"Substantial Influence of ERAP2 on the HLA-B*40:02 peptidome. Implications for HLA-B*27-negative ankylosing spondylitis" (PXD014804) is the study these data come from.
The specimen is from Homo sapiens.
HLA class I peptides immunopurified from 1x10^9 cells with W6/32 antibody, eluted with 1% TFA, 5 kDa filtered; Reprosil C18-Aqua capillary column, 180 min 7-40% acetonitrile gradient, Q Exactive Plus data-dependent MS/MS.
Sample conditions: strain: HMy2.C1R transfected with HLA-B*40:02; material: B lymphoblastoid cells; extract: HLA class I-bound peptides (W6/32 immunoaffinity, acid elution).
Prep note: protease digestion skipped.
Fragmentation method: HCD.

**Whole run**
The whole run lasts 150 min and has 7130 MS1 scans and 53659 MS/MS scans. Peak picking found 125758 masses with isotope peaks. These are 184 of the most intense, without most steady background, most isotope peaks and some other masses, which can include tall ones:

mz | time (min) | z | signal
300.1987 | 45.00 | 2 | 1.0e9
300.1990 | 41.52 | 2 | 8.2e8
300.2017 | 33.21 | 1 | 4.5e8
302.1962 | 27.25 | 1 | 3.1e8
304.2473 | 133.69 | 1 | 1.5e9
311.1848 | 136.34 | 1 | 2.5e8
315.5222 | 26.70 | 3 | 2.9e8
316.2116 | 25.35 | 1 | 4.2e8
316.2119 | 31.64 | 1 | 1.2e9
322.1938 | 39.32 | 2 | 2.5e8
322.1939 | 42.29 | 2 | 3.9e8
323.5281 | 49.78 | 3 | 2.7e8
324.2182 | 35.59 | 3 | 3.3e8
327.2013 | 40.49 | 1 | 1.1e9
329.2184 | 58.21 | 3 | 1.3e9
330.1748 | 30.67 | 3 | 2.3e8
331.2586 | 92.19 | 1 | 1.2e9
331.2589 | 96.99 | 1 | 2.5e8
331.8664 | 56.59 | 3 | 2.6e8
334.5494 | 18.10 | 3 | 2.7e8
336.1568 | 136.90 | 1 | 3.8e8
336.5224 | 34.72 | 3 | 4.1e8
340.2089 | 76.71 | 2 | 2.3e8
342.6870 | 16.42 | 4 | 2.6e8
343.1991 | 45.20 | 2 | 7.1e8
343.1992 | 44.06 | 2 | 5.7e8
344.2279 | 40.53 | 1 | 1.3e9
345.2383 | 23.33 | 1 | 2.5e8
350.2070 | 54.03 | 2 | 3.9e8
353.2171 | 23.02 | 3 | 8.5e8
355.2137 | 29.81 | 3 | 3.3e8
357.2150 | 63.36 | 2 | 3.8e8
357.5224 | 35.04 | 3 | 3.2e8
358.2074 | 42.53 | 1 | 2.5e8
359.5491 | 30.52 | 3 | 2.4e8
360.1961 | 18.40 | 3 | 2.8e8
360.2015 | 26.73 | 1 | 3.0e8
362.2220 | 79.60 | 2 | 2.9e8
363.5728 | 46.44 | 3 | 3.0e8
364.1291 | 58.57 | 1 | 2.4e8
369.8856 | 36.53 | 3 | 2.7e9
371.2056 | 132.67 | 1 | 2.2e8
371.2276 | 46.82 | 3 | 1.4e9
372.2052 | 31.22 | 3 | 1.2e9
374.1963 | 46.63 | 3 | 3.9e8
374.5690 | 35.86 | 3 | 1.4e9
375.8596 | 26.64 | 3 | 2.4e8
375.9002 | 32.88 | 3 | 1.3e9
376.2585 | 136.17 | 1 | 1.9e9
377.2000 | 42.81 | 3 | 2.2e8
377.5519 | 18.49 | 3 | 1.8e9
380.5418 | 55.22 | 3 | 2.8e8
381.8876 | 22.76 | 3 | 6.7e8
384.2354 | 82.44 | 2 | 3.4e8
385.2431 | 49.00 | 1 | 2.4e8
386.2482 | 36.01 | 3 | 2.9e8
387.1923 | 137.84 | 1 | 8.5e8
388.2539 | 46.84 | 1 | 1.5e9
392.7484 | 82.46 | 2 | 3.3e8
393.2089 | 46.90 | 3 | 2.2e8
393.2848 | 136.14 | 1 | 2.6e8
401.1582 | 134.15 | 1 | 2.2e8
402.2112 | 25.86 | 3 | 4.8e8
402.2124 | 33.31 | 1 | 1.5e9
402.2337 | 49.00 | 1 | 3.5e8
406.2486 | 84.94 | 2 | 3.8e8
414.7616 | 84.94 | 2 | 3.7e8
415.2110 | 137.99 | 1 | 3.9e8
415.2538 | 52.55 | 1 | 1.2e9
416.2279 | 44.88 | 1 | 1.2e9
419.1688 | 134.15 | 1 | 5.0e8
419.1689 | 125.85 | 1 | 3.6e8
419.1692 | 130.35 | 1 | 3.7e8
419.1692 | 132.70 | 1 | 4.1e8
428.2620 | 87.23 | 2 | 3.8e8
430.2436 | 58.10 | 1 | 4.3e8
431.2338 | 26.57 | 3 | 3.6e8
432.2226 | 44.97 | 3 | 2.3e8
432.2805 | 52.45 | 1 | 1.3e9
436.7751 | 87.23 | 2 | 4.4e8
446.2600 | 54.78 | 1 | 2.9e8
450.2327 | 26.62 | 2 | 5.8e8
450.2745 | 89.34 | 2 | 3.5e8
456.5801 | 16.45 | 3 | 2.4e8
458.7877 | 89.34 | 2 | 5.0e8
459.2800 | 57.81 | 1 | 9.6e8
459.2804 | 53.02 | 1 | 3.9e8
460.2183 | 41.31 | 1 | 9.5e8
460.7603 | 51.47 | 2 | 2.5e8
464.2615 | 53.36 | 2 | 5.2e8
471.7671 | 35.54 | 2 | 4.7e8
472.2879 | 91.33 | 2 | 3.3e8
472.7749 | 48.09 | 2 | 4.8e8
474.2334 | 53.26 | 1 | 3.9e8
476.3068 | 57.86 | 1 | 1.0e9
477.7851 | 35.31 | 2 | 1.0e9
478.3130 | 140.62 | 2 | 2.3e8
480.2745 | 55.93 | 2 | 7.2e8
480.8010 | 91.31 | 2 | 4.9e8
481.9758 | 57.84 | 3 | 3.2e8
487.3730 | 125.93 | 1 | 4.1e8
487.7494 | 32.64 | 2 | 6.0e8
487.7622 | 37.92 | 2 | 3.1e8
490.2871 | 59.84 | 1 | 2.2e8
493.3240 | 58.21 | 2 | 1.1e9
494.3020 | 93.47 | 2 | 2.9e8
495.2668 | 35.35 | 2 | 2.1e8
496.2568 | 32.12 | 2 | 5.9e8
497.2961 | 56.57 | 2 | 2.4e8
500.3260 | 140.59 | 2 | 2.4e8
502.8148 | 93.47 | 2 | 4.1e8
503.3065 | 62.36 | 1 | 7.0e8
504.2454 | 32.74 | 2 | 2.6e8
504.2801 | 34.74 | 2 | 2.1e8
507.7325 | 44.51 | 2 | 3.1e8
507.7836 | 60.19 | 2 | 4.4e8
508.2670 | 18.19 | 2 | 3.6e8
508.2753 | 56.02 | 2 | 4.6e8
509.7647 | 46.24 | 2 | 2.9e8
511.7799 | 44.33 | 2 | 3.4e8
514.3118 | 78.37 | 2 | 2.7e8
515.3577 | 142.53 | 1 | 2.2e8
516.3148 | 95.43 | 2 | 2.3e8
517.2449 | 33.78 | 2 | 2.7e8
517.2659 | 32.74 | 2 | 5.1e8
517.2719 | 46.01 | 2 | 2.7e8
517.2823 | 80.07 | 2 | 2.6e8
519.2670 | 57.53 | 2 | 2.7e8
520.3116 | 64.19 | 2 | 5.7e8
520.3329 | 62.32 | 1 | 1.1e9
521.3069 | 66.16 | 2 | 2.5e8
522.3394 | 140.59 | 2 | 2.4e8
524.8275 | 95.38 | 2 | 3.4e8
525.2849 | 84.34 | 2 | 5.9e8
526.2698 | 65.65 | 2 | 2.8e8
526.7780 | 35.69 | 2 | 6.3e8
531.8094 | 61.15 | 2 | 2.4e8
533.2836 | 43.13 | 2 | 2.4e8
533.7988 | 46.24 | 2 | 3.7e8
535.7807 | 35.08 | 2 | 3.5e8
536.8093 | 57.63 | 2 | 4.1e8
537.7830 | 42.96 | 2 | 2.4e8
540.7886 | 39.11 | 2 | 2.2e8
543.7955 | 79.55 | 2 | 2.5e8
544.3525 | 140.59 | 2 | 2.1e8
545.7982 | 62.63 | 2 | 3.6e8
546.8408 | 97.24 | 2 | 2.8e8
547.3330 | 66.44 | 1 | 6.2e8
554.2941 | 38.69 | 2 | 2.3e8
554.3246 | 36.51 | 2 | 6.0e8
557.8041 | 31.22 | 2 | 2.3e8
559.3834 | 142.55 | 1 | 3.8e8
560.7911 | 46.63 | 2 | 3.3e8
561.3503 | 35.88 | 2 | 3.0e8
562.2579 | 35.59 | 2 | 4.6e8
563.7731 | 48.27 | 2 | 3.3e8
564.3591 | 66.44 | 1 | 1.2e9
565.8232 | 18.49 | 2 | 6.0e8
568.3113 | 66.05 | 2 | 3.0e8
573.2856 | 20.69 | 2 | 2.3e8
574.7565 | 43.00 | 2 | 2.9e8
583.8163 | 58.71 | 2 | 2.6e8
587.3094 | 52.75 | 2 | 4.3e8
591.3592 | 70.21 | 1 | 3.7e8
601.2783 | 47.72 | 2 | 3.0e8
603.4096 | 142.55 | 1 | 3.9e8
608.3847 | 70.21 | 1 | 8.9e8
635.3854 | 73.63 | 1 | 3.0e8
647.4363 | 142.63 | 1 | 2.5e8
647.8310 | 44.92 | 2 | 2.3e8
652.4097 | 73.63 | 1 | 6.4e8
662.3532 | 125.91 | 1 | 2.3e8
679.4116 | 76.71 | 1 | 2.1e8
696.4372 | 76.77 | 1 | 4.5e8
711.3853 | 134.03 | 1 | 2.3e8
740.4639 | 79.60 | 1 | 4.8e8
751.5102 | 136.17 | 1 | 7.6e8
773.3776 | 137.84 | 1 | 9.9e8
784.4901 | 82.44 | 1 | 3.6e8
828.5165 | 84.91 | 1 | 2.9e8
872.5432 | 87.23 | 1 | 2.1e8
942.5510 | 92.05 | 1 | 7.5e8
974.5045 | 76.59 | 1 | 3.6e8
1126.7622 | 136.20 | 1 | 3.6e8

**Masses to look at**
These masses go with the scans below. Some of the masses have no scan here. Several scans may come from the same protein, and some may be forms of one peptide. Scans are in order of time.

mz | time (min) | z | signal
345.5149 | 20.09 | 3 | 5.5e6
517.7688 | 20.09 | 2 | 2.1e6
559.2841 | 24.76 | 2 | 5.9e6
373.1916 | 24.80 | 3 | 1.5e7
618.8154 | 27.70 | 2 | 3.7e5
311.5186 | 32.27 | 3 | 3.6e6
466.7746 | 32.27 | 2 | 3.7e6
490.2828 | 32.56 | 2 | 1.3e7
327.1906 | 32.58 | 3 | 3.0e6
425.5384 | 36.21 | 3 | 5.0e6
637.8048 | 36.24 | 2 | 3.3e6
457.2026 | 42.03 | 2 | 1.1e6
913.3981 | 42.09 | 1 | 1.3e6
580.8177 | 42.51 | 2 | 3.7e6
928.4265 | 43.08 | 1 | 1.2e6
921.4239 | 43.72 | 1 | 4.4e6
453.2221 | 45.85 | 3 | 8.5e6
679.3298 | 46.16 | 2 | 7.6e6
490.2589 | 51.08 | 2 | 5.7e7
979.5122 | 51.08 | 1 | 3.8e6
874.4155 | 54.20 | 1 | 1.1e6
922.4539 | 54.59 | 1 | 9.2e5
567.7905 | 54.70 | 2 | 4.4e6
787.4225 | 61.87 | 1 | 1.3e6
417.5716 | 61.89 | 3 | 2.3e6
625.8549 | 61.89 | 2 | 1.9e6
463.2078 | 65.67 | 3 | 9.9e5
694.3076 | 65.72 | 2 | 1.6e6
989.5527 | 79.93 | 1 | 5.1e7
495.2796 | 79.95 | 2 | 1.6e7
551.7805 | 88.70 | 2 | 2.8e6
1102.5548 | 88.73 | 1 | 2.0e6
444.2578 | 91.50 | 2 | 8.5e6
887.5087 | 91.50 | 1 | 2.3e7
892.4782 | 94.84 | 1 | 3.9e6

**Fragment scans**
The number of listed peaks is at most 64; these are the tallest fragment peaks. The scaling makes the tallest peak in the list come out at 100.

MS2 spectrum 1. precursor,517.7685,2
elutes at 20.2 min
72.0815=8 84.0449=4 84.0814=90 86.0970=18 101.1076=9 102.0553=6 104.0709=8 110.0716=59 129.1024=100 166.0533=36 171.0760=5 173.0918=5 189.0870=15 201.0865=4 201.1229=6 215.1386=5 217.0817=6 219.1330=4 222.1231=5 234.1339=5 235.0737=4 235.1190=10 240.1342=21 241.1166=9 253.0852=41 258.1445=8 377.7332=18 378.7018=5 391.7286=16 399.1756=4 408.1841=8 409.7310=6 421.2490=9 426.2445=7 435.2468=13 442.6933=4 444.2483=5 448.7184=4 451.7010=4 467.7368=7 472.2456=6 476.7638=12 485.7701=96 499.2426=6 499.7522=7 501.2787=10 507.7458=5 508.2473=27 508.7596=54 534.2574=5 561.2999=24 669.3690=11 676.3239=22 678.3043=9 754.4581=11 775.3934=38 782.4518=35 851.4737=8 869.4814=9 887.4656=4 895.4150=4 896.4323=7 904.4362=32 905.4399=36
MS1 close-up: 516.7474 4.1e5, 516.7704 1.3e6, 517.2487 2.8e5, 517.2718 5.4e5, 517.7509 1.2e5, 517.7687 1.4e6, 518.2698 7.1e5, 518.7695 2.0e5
Top candidate: SERKPALSM(+15.99) (confidence 0.99)
From: DNA replication factor Cdt1 (CDT1, Q9H211)
Fragment ions:
485.7701	precursor-CH4SO++
84.0814	imm K-NH3
508.7596	precursor-H2O++
253.0852	y2
166.0533	y1
782.4518	b7
86.0970	imm L/I
377.7332	y7-CH4SO++
391.7286	b7++
189.0870	a2
435.2468	b8++
754.4581	a7
669.3690	b6
501.2787	b4
869.4814	b8
101.1076	imm K
851.4737	b8-H2O
426.2445	b8-H2O++
217.0817	b2
102.0553	imm E
409.7310	y7++
534.2574	y5
84.0449	imm E-H2O
235.0737	y2-H2O

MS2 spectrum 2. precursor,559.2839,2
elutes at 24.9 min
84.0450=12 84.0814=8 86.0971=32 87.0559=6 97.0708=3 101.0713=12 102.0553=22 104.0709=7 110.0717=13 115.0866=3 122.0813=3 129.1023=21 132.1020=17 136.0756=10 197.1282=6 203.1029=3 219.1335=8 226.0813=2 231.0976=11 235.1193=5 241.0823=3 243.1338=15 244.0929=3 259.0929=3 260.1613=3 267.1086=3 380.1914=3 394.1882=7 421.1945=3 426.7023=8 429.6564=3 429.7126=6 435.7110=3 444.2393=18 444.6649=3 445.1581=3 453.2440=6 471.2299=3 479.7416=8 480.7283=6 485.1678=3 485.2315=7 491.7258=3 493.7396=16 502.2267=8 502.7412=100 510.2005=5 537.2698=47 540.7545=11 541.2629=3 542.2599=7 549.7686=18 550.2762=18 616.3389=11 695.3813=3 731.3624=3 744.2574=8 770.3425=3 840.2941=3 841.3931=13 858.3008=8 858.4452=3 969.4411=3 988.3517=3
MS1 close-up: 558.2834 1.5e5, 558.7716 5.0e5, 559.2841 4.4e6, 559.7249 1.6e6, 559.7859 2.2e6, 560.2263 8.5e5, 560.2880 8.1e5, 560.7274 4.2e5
Top candidate: TERDREAQL (confidence 0.99)
From: Solute carrier family 12 member 6 (SLC12A6, Q9UHW9)
Fragment ions:
86.0971	imm L/I
102.0553	imm E
444.2393	y7++
550.2762	precursor-H2O++
132.1020	y1
493.7396	b8++
243.1338	y2-NH3
84.0450	imm E-H2O
101.0713	imm Q
231.0976	b2
616.3389	y5
502.2267	b4
394.1882	b6++
429.7126	b7++
731.3624	y6
770.3425	b6-NH3
203.1029	a2
969.4411	b8-NH3
421.1945	b7-NH3++
260.1613	y2

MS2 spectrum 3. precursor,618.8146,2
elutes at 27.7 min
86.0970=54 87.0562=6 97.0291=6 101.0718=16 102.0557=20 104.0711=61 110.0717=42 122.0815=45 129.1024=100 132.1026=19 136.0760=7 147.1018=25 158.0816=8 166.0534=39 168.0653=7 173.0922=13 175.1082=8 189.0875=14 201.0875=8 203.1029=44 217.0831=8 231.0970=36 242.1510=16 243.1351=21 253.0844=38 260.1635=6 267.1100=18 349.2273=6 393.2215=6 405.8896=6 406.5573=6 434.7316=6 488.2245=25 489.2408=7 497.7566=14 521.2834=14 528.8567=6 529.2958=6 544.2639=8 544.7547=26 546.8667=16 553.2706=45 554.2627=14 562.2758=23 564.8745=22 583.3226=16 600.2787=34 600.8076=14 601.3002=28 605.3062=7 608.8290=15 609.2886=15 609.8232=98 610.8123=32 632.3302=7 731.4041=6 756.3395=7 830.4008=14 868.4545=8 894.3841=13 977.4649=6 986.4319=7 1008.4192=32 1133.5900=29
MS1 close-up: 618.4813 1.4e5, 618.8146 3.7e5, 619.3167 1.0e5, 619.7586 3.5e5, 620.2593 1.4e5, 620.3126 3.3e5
Top candidate: (-17.03)-QEKHVKDEQI (confidence 0.85)
From: Lysine-specific histone demethylase 1A (KDM1A, O60341)
Fragment ions:
86.0970	imm L/I
553.2706	b9++
110.0717	imm H
544.7547	b9-NH3++
488.2245	b4-H2O
243.1351	y2-NH3
102.0557	imm E
132.1026	y1
101.0718	imm Q
242.1510	y2-H2O
868.4545	y7
544.2639	b9-H2O++
605.3062	b5
632.3302	y5
489.2408	b8++
434.7316	y7++
731.4041	y6
977.4649	b8
260.1635	y2

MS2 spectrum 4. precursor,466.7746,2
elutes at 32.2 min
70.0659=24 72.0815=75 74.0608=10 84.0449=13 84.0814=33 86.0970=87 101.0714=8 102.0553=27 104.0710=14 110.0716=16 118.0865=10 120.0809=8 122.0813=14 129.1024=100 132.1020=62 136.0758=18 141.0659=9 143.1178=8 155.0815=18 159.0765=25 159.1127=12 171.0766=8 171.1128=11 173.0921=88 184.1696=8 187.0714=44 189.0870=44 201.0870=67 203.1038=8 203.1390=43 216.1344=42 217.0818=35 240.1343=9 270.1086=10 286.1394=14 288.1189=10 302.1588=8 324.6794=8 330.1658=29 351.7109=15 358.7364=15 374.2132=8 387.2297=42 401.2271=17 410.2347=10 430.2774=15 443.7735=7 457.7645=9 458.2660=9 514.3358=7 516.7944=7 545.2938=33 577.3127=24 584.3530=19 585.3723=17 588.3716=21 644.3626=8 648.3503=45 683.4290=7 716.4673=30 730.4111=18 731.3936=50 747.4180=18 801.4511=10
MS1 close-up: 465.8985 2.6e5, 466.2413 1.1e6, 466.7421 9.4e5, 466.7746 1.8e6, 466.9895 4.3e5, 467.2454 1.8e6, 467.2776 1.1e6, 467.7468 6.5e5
Top candidate: SEKSKGIAL (confidence 0.98)
From: DNA polymerase theta (POLQ, O75417)
Fragment ions:
86.0970	imm L/I
132.1020	y1
189.0870	a2
203.1390	y2
217.0818	b2
84.0814	imm K-NH3
716.4673	y7
102.0553	imm E
588.3716	y6
730.4111	b7
401.2271	b8++
358.7364	y7++
84.0449	imm E-H2O
801.4511	b8
458.2660	precursor-NH3++
457.7645	precursor-H2O++
Further peaks fit a co-eluting peptide: GEVAM(+15.99)GRVV, charge 2, m/z 467.25; its peaks: y1 118.0865, b2 187.0714, b3 286.1394, y4 430.2774, y5 577.3127, y6 648.3503, y7 747.4180

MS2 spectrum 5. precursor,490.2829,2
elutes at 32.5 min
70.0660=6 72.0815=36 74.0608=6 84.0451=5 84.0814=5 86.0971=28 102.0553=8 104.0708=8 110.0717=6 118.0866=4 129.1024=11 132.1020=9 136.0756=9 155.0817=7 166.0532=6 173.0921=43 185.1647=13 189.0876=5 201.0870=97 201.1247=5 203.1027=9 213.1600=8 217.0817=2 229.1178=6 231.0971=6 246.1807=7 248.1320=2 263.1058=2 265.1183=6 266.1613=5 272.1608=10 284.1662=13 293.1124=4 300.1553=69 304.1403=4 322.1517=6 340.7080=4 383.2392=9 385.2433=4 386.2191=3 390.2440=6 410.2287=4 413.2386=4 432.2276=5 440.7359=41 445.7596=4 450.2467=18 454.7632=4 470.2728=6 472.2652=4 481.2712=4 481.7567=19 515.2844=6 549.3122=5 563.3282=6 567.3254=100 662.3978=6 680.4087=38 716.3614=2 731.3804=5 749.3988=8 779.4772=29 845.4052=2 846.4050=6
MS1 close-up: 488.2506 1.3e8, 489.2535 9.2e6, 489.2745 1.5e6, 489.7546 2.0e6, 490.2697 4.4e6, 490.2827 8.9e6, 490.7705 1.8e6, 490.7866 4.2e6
Top candidate: AEVLPSHKV (confidence 0.99)
From: Copper-transporting ATPase 2 (ATP7B, P35670) (or a close relative)
Fragment ions:
567.3254	y5
201.0870	b2
300.1553	b3
173.0921	a2
680.4087	y6
72.0815	imm V
779.4772	y7
86.0971	imm L/I
450.2467	int. PSHK
284.1662	y5++
185.1647	int. VL-CO
272.1608	a3
383.2392	y3
102.0553	imm E
213.1600	int. VL
246.1807	y2
662.3978	y6-H2O
390.2440	y7++
322.1517	int. PSH
470.2728	y4
229.1178	int. EV
70.0660	imm P
110.0717	imm H
549.3122	y5-H2O
84.0451	imm E-H2O
266.1613	int. HK
201.1247	int. EV-CO
84.0814	imm K-NH3
340.7080	y6++
118.0866	y1
304.1403	int. PSH-H2O
385.2433	a4
454.7632	y8++
413.2386	b4
445.7596	y8-H2O++

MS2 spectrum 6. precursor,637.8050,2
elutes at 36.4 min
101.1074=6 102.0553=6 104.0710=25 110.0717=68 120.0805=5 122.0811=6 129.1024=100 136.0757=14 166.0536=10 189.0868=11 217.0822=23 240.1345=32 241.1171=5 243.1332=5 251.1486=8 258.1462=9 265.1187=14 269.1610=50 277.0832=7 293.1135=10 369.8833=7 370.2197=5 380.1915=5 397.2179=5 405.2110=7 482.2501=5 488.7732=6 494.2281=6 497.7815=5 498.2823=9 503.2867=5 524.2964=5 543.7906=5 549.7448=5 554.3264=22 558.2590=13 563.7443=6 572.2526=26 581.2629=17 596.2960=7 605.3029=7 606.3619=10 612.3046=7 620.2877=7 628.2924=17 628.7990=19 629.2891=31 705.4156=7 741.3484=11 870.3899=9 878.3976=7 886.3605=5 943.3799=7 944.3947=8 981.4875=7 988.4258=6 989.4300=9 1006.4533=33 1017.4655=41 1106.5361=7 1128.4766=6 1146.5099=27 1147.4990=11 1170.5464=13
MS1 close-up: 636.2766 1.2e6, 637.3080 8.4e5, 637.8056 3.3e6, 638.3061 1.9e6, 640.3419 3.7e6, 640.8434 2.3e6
Top candidate: KEFEENTQHL (confidence 0.99)
From: Transmembrane protein 131-like (TMEM131L, A2VDJ0)
Fragment ions:
110.0717	imm H
269.1610	y2
1017.4655	y8
1006.4533	b8
240.1345	b2-H2O
629.2891	precursor-NH3++
1146.5099	y9
572.2526	b9++
628.7990	precursor-H2O++
741.3484	y6
989.4300	b8-NH3
258.1462	b2
870.3899	y7
251.1486	y2-H2O
612.3046	y5
878.3976	b7
405.2110	b3
102.0553	imm E
101.1074	a1
563.7443	b9-NH3++
1128.4766	y9-H2O
988.4258	b8-H2O
397.2179	y3
380.1915	y3-NH3
120.0805	imm F
241.1171	b2-NH3

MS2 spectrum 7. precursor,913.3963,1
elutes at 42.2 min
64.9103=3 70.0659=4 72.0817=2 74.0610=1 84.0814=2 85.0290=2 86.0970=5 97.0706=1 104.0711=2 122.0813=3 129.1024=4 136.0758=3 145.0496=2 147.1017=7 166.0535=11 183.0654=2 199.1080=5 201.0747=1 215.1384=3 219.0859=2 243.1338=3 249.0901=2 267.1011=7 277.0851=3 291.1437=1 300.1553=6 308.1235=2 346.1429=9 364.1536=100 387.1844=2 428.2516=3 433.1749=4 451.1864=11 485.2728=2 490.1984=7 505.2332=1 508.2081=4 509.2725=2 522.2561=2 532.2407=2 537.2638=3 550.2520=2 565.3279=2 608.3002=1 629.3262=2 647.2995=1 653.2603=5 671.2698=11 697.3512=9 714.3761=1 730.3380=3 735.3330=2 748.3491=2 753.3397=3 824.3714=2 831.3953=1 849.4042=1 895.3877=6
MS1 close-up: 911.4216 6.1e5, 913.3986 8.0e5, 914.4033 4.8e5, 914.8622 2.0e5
Top candidate: LEYGSPTM(+15.99) (confidence 0.99)
From: Protein chibby homolog 1 (CBY1, Q9Y3M2)
Fragment ions:
364.1536	y3
451.1864	y4
166.0535	y1
671.2698	y6
346.1429	y3-H2O
490.1984	y5-H2O
267.1011	y2
895.3877	precursor-H2O
300.1553	y3-CH4SO
199.1080	int. PT
653.2603	y6-H2O
86.0970	imm L/I
508.2081	y5
70.0659	imm P
433.1749	y4-H2O
243.1338	b2
136.0758	imm Y
730.3380	b7-H2O
215.1384	a2
550.2520	b5
748.3491	b7
249.0901	y2-H2O
532.2407	b5-H2O
308.1235	int. YGS
387.1844	y4-CH4SO
522.2561	a5
849.4042	precursor-CH4SO
74.0610	imm T
647.2995	b6

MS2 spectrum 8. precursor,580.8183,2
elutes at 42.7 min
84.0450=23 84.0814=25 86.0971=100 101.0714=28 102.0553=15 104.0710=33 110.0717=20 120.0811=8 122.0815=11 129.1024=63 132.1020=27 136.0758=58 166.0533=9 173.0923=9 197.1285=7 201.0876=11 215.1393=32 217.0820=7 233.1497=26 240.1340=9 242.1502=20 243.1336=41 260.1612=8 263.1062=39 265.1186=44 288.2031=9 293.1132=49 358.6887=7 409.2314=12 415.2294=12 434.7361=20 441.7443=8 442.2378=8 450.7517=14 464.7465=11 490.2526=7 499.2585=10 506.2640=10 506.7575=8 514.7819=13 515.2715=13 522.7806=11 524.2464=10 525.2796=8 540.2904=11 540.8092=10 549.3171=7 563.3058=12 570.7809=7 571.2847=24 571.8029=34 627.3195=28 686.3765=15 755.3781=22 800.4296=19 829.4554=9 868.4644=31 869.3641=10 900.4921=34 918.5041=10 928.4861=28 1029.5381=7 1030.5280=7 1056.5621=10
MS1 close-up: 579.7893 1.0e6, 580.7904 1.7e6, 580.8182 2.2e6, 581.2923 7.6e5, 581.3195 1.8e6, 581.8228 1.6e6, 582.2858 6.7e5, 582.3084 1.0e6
Top candidate: LESRVTNQTL (confidence 0.99)
From: T-cell activation Rho GTPase-activating protein (TAGAP, Q8N103)
Fragment ions:
86.0971	imm L/I
243.1336	b2
900.4921	y8-H2O
215.1393	a2
101.0714	imm Q
928.4861	b8
132.1020	y1
233.1497	y2
84.0450	imm E-H2O
800.4296	b7
686.3765	b6
102.0553	imm E
450.7517	y8-H2O++
515.2715	b9++
464.7465	b8++
918.5041	y8
506.2640	b9-H2O++
506.7575	b9-NH3++
1029.5381	b9
1030.5280	y9-NH3

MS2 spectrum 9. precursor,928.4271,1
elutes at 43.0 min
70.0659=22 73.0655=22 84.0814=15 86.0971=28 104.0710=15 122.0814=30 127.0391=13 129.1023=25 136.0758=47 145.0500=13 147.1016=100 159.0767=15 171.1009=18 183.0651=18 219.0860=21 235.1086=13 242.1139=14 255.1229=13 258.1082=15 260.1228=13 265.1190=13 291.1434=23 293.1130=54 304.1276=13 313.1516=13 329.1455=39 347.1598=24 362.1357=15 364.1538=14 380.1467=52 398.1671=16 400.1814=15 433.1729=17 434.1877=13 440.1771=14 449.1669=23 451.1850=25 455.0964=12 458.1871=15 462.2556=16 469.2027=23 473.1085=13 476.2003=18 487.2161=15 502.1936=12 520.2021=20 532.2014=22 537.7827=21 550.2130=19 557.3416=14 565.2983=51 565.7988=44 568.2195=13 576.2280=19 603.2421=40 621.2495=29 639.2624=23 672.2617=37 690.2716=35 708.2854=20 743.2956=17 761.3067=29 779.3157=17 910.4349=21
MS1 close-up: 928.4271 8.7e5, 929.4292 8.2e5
Top candidate: YESSTASAL (confidence 0.99)
From: Small ribosomal subunit protein uS15 (RPS13, P62277)
Fragment ions:
293.1130	b2
380.1467	b3
136.0758	imm Y
621.2495	b6-H2O
86.0971	imm L/I
449.1669	b4-H2O
639.2624	b6
708.2854	b7-H2O
550.2130	b5-H2O
779.3157	b8-H2O
462.2556	y5
242.1139	int. STA-H2O
265.1190	a2
568.2195	b5
260.1228	int. STA

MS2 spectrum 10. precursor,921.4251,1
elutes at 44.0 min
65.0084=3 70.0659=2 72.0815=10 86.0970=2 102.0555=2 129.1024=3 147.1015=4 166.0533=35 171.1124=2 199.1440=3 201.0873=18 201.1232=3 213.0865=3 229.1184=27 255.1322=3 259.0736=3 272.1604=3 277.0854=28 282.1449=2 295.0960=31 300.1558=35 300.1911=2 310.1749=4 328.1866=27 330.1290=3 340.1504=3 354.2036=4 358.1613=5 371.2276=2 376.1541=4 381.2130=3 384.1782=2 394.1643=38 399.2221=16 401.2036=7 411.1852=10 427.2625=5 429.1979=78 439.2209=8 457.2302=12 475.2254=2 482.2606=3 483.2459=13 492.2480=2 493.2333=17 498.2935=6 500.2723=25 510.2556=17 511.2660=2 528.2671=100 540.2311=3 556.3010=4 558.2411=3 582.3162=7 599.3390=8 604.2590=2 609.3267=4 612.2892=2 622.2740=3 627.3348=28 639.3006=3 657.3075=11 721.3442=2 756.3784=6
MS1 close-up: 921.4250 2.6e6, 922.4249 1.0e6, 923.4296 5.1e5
Top candidate: AEVEVVEM(+15.99) (confidence 0.99)
From: Solute carrier family 12 member 6 (SLC12A6, Q9UHW9) (or a close relative)
Fragment ions:
528.2671	b5
429.1979	b4
394.1643	y3
166.0533	y1
300.1558	b3
295.0960	y2
277.0854	y2-H2O
627.3348	b6
328.1866	int. VEV
229.1184	int. EV
500.2723	a5
201.0873	b2
510.2556	b5-H2O
493.2333	y4
457.2302	int. EVEV
411.1852	b4-H2O
72.0815	imm V
599.3390	a6
401.2036	a4
756.3784	b7
358.1613	int. EVE
609.3267	b6-H2O
310.1749	int. VEV-H2O
376.1541	y3-H2O
340.1504	int. EVE-H2O
199.1440	int. VV
201.1232	int. EV-CO
622.2740	y5
272.1604	a3
102.0555	imm E
475.2254	y4-H2O
721.3442	y6
604.2590	y5-H2O

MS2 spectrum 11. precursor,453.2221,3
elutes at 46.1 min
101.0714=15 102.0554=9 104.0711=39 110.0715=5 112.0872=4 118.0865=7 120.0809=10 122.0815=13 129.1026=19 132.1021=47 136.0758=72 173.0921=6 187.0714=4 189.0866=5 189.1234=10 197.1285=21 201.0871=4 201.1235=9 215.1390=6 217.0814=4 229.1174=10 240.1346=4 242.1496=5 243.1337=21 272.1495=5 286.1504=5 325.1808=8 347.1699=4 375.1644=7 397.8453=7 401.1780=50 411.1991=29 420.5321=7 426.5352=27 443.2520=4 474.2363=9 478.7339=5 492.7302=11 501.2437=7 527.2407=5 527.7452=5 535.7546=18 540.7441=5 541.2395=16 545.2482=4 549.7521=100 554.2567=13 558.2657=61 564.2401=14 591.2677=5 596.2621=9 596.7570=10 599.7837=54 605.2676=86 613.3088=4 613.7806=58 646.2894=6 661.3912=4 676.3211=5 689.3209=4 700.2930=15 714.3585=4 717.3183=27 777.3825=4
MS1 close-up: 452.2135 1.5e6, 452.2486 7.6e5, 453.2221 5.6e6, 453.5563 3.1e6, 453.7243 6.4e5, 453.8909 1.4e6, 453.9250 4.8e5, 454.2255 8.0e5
Top candidate: REDYTRYNQL (confidence 0.99)
From: U3 small nucleolar ribonucleoprotein protein IMP3 (IMP3, Q9NV31)
Fragment ions:
549.7521	b8++
605.2676	b9-NH3++
136.0758	imm Y
613.7806	b9++
401.1780	b3
132.1021	y1
411.1991	b6++
243.1337	y2-NH3
541.2395	b8-NH3++
101.0714	imm Q
564.2401	b4
492.7302	b7++
102.0554	imm E
242.1496	y2-H2O
540.7441	b8-H2O++
286.1504	b2
777.3825	y6-NH3
112.0872	imm R-NH3

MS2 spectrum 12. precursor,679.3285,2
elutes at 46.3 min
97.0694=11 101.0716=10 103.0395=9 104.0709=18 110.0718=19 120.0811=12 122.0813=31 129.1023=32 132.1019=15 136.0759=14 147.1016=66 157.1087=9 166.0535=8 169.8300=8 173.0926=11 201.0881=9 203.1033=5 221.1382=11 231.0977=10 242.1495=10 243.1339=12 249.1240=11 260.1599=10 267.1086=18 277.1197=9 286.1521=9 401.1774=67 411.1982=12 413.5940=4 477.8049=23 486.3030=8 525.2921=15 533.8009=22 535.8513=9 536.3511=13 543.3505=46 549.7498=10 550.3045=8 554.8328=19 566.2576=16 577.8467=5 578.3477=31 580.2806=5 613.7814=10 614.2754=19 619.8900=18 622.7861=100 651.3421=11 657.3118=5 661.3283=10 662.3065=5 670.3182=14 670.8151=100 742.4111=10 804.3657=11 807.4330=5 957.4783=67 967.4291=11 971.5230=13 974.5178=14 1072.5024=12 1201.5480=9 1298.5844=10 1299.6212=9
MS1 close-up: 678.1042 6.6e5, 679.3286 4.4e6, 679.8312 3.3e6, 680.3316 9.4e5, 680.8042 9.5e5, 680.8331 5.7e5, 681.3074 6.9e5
Same neutral mass as scan 11, at another charge and at about the same time. Shared peaks include that scan's b2, b3, b6++, b8++, b9++ and y1.
Top candidate: REDYTRYNQL (confidence 0.99)
From: U3 small nucleolar ribonucleoprotein protein IMP3 (IMP3, Q9NV31)
Fragment ions:
670.8151	precursor-NH3++
401.1774	b3
957.4783	y7
132.1019	y1
136.0759	imm Y
670.3182	precursor-H2O++
243.1339	y2-NH3
1072.5024	y8
411.1982	b6++
967.4291	b7-NH3
804.3657	b6-NH3
613.7814	b9++
260.1599	y2
549.7498	b8++
242.1495	y2-H2O
101.0716	imm Q
286.1521	b2
1201.5480	y9

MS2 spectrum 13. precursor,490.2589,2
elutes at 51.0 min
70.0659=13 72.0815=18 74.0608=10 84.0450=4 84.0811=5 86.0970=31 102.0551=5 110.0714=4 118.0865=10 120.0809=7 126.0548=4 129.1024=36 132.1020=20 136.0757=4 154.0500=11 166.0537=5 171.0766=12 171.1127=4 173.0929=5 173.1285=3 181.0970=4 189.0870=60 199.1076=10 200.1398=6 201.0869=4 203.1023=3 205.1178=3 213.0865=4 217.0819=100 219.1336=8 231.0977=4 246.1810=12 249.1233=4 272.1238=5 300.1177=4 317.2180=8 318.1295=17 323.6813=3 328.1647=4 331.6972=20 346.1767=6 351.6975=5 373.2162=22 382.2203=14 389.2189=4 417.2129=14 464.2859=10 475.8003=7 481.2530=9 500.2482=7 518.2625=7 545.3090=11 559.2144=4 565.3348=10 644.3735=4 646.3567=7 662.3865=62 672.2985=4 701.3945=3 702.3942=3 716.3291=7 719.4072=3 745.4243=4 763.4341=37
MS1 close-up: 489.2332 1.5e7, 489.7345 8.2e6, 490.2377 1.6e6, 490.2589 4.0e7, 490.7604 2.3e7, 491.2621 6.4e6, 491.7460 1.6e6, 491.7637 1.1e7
Top candidate: SETPTFAKV (confidence 0.99)
From: DNA replication factor Cdt1 (CDT1, Q9H211)
Fragment ions:
217.0819	b2
662.3865	y6
189.0870	a2
763.4341	y7
373.2162	y7-H2O++
331.6972	y6++
72.0815	imm V
318.1295	b3
417.2129	int. PTFA
382.2203	y7++
70.0659	imm P
246.1810	y2
545.3090	int. PTFAK
74.0608	imm T
565.3348	y5
464.2859	y4
118.0865	y1
199.1076	int. TP
481.2530	precursor-H2O++
317.2180	y3
120.0809	imm F
716.3291	b7-H2O
346.1767	int. PTF
200.1398	int. AK
84.0811	imm K-NH3
102.0551	imm E
231.0977	int. ET
181.0970	int. TP-H2O
171.1127	int. TP-CO
249.1233	int. TF
213.0865	int. ET-H2O
84.0450	imm E-H2O
300.1177	b3-H2O
745.4243	y7-H2O
644.3735	y6-H2O
328.1647	int. PTF-H2O
203.1023	int. ET-CO

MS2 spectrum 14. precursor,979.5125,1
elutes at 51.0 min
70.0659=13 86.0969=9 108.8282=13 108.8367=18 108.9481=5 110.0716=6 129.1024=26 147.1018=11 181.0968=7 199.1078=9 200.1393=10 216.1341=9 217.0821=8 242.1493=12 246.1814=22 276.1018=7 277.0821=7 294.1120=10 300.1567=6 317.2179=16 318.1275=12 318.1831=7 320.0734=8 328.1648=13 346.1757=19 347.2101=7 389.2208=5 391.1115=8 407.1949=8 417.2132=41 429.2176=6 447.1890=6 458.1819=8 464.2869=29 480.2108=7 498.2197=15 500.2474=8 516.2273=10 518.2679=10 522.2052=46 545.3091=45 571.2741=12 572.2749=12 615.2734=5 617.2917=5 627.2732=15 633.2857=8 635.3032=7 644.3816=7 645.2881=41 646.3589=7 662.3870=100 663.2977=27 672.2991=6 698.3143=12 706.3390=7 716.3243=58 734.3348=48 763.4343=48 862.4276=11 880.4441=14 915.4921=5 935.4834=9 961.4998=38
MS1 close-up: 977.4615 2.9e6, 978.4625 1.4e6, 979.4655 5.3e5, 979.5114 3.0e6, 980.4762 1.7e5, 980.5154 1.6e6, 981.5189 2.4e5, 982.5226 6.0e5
Same neutral mass as scan 13, at another charge and at about the same time. The peaks in common include scan 13's b2, b3, y2, y3, y4, y6 and y7.
Top candidate: SETPTFAKV (confidence 0.99)
From: DNA replication factor Cdt1 (CDT1, Q9H211)
Fragment ions:
662.3870	y6
716.3243	b7-H2O
734.3348	b7
763.4343	y7
545.3091	int. PTFAK
645.2881	b6-H2O
417.2132	int. PTFA
961.4998	precursor-H2O
464.2869	y4
663.2977	b6
246.1814	y2
346.1757	int. PTF
317.2179	y3
498.2197	b5-H2O
328.1648	int. PTF-H2O
70.0659	imm P
318.1275	b3
862.4276	b8
516.2273	b5
200.1393	int. AK
199.1078	int. TP
217.0821	b2
181.0968	int. TP-H2O
347.2101	int. FAK
706.3390	a7
635.3032	a6
644.3816	y6-H2O
300.1567	int. TPT

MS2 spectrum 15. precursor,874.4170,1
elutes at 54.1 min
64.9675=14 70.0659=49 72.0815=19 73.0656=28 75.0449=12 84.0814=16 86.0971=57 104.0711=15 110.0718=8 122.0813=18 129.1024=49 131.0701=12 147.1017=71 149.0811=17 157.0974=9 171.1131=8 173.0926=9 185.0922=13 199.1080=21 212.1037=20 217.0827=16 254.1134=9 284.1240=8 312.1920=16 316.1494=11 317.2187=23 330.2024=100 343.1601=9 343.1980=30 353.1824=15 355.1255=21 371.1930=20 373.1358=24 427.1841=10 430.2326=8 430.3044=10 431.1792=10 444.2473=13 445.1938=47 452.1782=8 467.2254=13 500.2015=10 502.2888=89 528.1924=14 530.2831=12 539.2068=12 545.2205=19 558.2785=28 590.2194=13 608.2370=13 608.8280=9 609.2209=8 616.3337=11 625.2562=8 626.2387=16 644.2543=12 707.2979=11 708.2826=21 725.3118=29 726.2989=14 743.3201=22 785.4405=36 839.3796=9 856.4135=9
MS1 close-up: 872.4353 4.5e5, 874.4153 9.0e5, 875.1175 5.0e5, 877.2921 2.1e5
Top candidate: SDIDNPTL (confidence 0.95)
From: Mitogen-activated protein kinase kinase kinase 2 (MAP3K2, Q9Y2U5)
Fragment ions:
330.2024	y3
86.0971	imm L/I
70.0659	imm P
725.3118	b7-H2O
743.3201	b7
545.2205	b5
312.1920	y3-H2O
726.2989	b7-NH3
528.1924	b5-NH3
444.2473	y4
316.1494	b3
431.1792	b4
343.1601	int. IDN
856.4135	precursor-H2O
625.2562	b6-NH3
Further peaks fit a co-eluting peptide: EENPSSVL, charge 1, m/z 874.42; its peaks: b3 373.1358, y5 502.2888, y6 616.3337, b6 644.2543

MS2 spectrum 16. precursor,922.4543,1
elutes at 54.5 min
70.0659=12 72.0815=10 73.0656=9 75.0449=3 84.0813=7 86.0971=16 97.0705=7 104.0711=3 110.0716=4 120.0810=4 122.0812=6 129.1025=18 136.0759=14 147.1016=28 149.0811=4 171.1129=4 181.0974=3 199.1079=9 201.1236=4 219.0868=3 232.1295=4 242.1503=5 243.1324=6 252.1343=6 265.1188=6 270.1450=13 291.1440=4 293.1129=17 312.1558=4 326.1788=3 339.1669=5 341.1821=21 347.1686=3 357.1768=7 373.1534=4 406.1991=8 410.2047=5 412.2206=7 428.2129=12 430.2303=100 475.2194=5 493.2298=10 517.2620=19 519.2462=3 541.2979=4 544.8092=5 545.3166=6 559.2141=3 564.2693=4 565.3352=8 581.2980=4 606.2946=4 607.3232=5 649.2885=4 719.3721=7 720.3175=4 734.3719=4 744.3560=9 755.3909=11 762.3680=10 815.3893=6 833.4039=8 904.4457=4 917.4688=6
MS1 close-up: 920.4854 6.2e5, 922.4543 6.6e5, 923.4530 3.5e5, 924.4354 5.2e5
Top candidate: YELSPTAAA (confidence 0.99)
From: Proteasome subunit beta type-2 (PSMB2, P49721)
Fragment ions:
430.2303	y5
341.1821	int. PTAA
517.2620	y6
293.1129	b2
86.0971	imm L/I
136.0759	imm Y
270.1450	int. PTA
70.0659	imm P
762.3680	b7
493.2298	b4
199.1079	int. PT
744.3560	b7-H2O
406.1991	b3
833.4039	b8
357.1768	int. SPTA
412.2206	y5-H2O
815.3893	b8-H2O
252.1343	int. PTA-H2O
243.1324	int. EL
265.1188	a2
475.2194	b4-H2O
734.3719	a7
904.4457	precursor-H2O
232.1295	y3
171.1129	int. PT-CO
201.1236	int. LS
181.0974	int. PT-H2O

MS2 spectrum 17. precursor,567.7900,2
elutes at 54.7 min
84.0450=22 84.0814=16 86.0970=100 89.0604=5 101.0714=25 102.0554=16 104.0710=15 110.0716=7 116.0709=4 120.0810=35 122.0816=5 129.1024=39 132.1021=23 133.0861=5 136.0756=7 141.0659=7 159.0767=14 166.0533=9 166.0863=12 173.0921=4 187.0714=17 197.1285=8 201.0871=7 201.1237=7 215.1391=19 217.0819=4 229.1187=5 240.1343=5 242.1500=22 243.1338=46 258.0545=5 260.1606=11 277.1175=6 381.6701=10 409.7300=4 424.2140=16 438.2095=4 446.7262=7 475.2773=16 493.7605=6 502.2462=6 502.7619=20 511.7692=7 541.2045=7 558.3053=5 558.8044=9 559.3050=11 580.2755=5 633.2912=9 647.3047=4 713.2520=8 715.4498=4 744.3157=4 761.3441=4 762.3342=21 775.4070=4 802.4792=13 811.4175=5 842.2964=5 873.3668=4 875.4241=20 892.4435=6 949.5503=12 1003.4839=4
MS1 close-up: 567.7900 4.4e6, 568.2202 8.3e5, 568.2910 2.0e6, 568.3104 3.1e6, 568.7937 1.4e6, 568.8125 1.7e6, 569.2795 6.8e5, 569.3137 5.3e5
Top candidate: LEKM(+15.99)EDIQL (confidence 0.98)
From: DmX-like protein 2 (DMXL2, Q8TDJ6)
Fragment ions:
86.0970	imm L/I
243.1338	b2
101.0714	imm Q
132.1021	y1
242.1500	y2-H2O
84.0450	imm E-H2O
762.3342	b6
875.4241	b7
215.1391	a2
102.0554	imm E
84.0814	imm K-NH3
260.1606	y2
381.6701	b6++
446.7262	y7++
892.4435	y7
502.2462	b8++
811.4175	b7-CH4SO
438.2095	b7++
744.3157	b6-H2O
1003.4839	b8
647.3047	b5

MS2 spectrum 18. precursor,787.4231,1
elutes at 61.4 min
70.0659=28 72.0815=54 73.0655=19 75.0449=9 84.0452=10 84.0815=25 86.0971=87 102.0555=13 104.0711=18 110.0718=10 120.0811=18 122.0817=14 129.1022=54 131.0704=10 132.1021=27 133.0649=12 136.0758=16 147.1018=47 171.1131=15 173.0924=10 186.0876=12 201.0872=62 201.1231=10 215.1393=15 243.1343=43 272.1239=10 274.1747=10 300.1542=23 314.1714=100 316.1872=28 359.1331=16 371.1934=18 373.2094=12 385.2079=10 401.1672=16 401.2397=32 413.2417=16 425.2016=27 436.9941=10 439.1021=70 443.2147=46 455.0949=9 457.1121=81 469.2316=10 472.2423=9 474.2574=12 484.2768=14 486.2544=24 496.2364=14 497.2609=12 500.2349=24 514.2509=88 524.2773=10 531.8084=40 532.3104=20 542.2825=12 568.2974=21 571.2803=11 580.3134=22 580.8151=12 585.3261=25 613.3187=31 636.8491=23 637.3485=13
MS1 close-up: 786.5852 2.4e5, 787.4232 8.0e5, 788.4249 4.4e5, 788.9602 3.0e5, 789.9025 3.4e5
Top candidate: AELEAVGV (confidence 0.99)
From: Glycerol-3-phosphate phosphatase (PGP, A6NDG6)
Fragment ions:
314.1714	b3
514.2509	b5
86.0971	imm L/I
201.0872	b2
72.0815	imm V
443.2147	b4
613.3187	b6
425.2016	b4-H2O
585.3261	a6
486.2544	a5
300.1542	int. EAV
413.2417	int. LEAV
496.2364	b5-H2O
102.0555	imm E
474.2574	y5
173.0924	a2
84.0452	imm E-H2O
274.1747	y3

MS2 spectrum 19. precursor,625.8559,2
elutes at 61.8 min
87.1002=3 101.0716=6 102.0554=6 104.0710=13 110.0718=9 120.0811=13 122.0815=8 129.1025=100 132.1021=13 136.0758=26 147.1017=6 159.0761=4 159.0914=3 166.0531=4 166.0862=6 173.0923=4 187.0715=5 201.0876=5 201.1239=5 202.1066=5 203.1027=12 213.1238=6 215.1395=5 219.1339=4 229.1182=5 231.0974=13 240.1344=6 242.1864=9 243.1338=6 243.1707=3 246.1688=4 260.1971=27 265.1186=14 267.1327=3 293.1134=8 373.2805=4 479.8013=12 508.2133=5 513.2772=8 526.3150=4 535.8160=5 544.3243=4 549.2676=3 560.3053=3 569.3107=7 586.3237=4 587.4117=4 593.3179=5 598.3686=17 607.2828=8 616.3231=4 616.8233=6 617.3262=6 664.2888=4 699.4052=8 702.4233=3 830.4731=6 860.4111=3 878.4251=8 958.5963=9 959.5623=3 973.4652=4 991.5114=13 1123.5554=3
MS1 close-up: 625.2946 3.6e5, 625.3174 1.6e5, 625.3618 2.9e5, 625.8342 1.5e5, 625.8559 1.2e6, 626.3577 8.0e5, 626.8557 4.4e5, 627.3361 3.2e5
Top candidate: YEKQDTLLKL (confidence 0.99)
From: Dolichyl-diphosphooligosaccharide--protein glycosyltransferase subunit STT3A (STT3A, P46977)
Fragment ions:
260.1971	y2
136.0758	imm Y
265.1186	a2
132.1021	y1
991.5114	b8
479.8013	y8++
242.1864	y2-H2O
958.5963	y8
293.1134	b2
878.4251	b7
101.0716	imm Q
102.0554	imm E
373.2805	y3
544.3243	y9++
664.2888	b5
587.4117	y5
549.2676	b4
560.3053	b9++
860.4111	b7-H2O
243.1707	y2-NH3

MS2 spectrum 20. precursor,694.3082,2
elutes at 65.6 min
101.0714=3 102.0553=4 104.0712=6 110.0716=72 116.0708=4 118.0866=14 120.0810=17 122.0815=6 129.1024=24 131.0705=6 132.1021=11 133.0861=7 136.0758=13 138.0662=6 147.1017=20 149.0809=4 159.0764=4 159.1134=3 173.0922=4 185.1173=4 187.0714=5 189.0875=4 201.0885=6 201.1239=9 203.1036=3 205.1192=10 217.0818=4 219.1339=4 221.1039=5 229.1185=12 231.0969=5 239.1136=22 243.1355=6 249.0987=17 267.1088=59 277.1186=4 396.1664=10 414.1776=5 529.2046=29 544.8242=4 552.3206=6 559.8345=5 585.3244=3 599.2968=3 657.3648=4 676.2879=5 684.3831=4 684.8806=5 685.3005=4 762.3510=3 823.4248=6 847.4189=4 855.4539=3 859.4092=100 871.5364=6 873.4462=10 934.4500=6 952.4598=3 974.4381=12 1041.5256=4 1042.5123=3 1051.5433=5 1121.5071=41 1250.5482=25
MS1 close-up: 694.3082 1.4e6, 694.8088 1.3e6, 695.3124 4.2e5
Top candidate: HEFDPYFNYR (confidence 0.99)
From: Dolichyl-diphosphooligosaccharide--protein glycosyltransferase subunit STT3A (STT3A, P46977)
Fragment ions:
859.4092	y6
110.0716	imm H
267.1088	b2
1121.5071	y8
529.2046	b4
1250.5482	y9
239.1136	a2
120.0810	imm F
249.0987	b2-H2O
136.0758	imm Y
974.4381	y7
396.1664	b3-H2O
414.1776	b3
685.3005	precursor-H2O++
102.0553	imm E
277.1186	int. EF
762.3510	y5
599.2968	y4

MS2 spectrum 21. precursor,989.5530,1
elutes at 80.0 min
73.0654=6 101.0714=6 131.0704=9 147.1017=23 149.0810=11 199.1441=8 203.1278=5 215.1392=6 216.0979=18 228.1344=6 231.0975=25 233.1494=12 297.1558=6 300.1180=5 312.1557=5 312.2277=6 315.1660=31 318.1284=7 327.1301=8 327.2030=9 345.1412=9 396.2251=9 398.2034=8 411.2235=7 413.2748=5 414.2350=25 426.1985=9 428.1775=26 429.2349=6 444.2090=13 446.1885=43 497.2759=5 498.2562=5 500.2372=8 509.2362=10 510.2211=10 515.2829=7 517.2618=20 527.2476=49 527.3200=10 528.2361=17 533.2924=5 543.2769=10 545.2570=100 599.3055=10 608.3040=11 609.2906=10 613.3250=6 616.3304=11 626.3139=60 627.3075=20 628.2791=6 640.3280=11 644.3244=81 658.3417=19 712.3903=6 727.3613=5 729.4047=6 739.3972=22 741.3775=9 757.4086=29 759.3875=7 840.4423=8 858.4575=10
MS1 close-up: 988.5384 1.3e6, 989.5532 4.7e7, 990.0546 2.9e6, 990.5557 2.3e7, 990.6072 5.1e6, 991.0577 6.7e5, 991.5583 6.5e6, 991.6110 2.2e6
Top candidate: TESQVVITL (confidence 0.99)
From: Protein SGT1 homolog (SUGT1, Q9Y2Z0)
Fragment ions:
545.2570	b5
644.3244	b6
626.3139	b6-H2O
527.2476	b5-H2O
446.1885	b4
315.1660	int. SQV
757.4086	b7
428.1775	b4-H2O
231.0975	b2
414.2350	int. SQVV
739.3972	b7-H2O
517.2618	a5
216.0979	int. SQ
444.2090	int. ESQV
233.1494	y2
616.3304	a6
858.4575	b8
345.1412	int. ESQ
327.2030	int. QVV
327.1301	int. ESQ-H2O
199.1441	int. VV
840.4423	b8-H2O
318.1284	b3
228.1344	int. QV
215.1392	y2-H2O
101.0714	imm Q
312.2277	int. VVI
297.1558	int. SQV-H2O
413.2748	int. VVIT

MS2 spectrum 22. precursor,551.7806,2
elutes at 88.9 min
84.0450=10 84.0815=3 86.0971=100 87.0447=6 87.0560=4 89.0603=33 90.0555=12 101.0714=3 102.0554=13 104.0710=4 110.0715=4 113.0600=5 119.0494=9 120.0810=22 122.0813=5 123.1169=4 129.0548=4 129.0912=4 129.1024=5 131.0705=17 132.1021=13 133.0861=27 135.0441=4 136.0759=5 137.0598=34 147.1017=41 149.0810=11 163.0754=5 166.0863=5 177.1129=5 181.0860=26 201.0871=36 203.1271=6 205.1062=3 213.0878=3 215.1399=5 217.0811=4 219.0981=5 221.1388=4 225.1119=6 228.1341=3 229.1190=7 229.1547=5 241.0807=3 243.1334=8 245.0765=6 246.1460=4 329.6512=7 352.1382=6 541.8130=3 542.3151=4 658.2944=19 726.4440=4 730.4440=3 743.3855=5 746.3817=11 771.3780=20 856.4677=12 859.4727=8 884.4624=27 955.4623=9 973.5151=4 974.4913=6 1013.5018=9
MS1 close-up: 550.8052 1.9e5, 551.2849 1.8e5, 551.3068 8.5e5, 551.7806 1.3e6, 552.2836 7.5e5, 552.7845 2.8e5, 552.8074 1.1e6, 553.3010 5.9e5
Top candidate: (-17.03)-QEFNRLLEA (confidence 0.98)
From: Lysine-specific histone demethylase 1A (KDM1A, O60341)
Fragment ions:
86.0971	imm L/I
201.0871	y2-H2O
884.4624	b7
120.0810	imm F
771.3780	b6
658.2944	b5
102.0554	imm E
856.4677	a7
90.0555	y1
84.0450	a1
1013.5018	b8
329.6512	b5++
974.4913	y8-NH3
219.0981	y2
743.3855	a6
973.5151	y8-H2O
87.0560	imm N
101.0714	imm Q
241.0807	b2
213.0878	a2

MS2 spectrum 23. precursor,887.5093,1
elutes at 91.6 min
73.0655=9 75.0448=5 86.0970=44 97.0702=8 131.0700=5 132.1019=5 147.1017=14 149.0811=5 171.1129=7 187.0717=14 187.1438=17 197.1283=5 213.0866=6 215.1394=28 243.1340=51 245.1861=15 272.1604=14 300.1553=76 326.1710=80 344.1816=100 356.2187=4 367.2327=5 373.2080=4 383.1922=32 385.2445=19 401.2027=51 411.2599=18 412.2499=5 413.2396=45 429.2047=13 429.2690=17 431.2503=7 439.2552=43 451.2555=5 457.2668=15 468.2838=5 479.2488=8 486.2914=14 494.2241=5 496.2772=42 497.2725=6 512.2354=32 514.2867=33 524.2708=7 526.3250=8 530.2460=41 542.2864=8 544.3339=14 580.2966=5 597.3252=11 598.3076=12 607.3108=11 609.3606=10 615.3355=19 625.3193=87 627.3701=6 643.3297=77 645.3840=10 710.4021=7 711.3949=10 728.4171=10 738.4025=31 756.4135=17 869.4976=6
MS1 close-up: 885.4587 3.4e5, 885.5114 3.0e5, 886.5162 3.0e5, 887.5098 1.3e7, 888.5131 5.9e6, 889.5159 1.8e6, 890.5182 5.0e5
Top candidate: IETIGEIL (confidence 0.99)
From: Heterogeneous nuclear ribonucleoprotein K (HNRNPK, P61978)
Fragment ions:
344.1816	b3
625.3193	b6-H2O
643.3297	b6
300.1553	int. IGE
243.1340	b2
401.2027	int. ETIG
413.2396	y4-H2O
86.0970	imm L/I
439.2552	b4-H2O
496.2772	b5-H2O
514.2867	b5
738.4025	b7-H2O
215.1394	a2
615.3355	a6
429.2690	a4
756.4135	b7
245.1861	y2
457.2668	b4
544.3339	y5
272.1604	int. TIG
486.2914	a5
187.0717	int. GE
728.4171	a7
645.3840	y6
526.3250	y5-H2O
431.2503	y4
171.1129	int. IG
627.3701	y6-H2O
869.4976	precursor-H2O
132.1019	y1
356.2187	y3-H2O

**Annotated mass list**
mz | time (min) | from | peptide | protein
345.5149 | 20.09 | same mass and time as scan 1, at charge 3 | SERKPALSM(+15.99) | CDT1
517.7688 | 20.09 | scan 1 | SERKPALSM(+15.99) | CDT1
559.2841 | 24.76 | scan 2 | TERDREAQL | SLC12A6
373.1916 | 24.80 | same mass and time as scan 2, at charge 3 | TERDREAQL | SLC12A6
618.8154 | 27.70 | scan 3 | (-17.03)-QEKHVKDEQI | KDM1A
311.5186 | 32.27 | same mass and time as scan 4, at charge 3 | SEKSKGIAL | POLQ
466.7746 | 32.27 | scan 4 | SEKSKGIAL | POLQ
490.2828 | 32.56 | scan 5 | AEVLPSHKV | ATP7B (or a close relative)
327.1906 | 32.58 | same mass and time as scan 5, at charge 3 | AEVLPSHKV | ATP7B (or a close relative)
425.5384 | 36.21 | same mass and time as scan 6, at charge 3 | KEFEENTQHL | TMEM131L
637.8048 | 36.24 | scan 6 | KEFEENTQHL | TMEM131L
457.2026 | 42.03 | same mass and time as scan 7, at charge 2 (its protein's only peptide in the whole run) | LEYGSPTM(+15.99) | CBY1 (rests on one peptide)
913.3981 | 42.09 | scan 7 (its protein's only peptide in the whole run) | LEYGSPTM(+15.99) | CBY1 (rests on one peptide)
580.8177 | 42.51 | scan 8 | LESRVTNQTL | TAGAP
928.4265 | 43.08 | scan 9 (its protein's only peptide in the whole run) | YESSTASAL | RPS13 (rests on one peptide)
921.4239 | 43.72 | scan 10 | AEVEVVEM(+15.99) | SLC12A6 (or a close relative)
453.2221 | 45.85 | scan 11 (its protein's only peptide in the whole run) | REDYTRYNQL | IMP3 (rests on one peptide)
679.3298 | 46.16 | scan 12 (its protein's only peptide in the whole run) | REDYTRYNQL | IMP3 (rests on one peptide)
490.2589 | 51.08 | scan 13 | SETPTFAKV | CDT1
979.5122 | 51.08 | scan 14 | SETPTFAKV | CDT1
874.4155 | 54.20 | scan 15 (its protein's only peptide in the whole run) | SDIDNPTL | MAP3K2 (rests on one peptide)
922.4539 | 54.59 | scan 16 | YELSPTAAA | PSMB2
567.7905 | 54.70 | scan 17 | LEKM(+15.99)EDIQL | DMXL2
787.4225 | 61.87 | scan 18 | AELEAVGV | PGP
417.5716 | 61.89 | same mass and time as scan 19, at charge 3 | YEKQDTLLKL | STT3A
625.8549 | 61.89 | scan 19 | YEKQDTLLKL | STT3A
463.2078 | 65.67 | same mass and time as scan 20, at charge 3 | HEFDPYFNYR | STT3A
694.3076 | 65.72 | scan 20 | HEFDPYFNYR | STT3A
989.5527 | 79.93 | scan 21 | TESQVVITL | SUGT1
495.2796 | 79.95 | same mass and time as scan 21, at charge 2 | TESQVVITL | SUGT1
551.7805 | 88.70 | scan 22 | (-17.03)-QEFNRLLEA | KDM1A
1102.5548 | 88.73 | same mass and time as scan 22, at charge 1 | (-17.03)-QEFNRLLEA | KDM1A
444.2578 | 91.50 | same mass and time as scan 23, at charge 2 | IETIGEIL | HNRNPK
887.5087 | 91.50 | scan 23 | IETIGEIL | HNRNPK
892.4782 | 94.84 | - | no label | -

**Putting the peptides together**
- Scans 1, 13 and 14: 2 peptides of DNA replication factor Cdt1 (CDT1, Q9H211). These scans cover residues 211-219 and 467-475 of its 546 residues.
- Scans 2 and 10: 2 peptides of Solute carrier family 12 member 6 (SLC12A6, Q9UHW9). These scans cover residues 971-978 and 1009-1017 of its 1150 residues. 1 of the peptides could also come from a close relative.
- Scans 3 and 22: 2 peptides of Lysine-specific histone demethylase 1A (KDM1A, O60341). These scans cover residues 380-388 and 419-428 of its 852 residues.
- Scans 19 and 20: 2 peptides of Dolichyl-diphosphooligosaccharide--protein glycosyltransferase subunit STT3A (STT3A, P46977). These scans cover residues 11-20 and 46-55 of its 705 residues.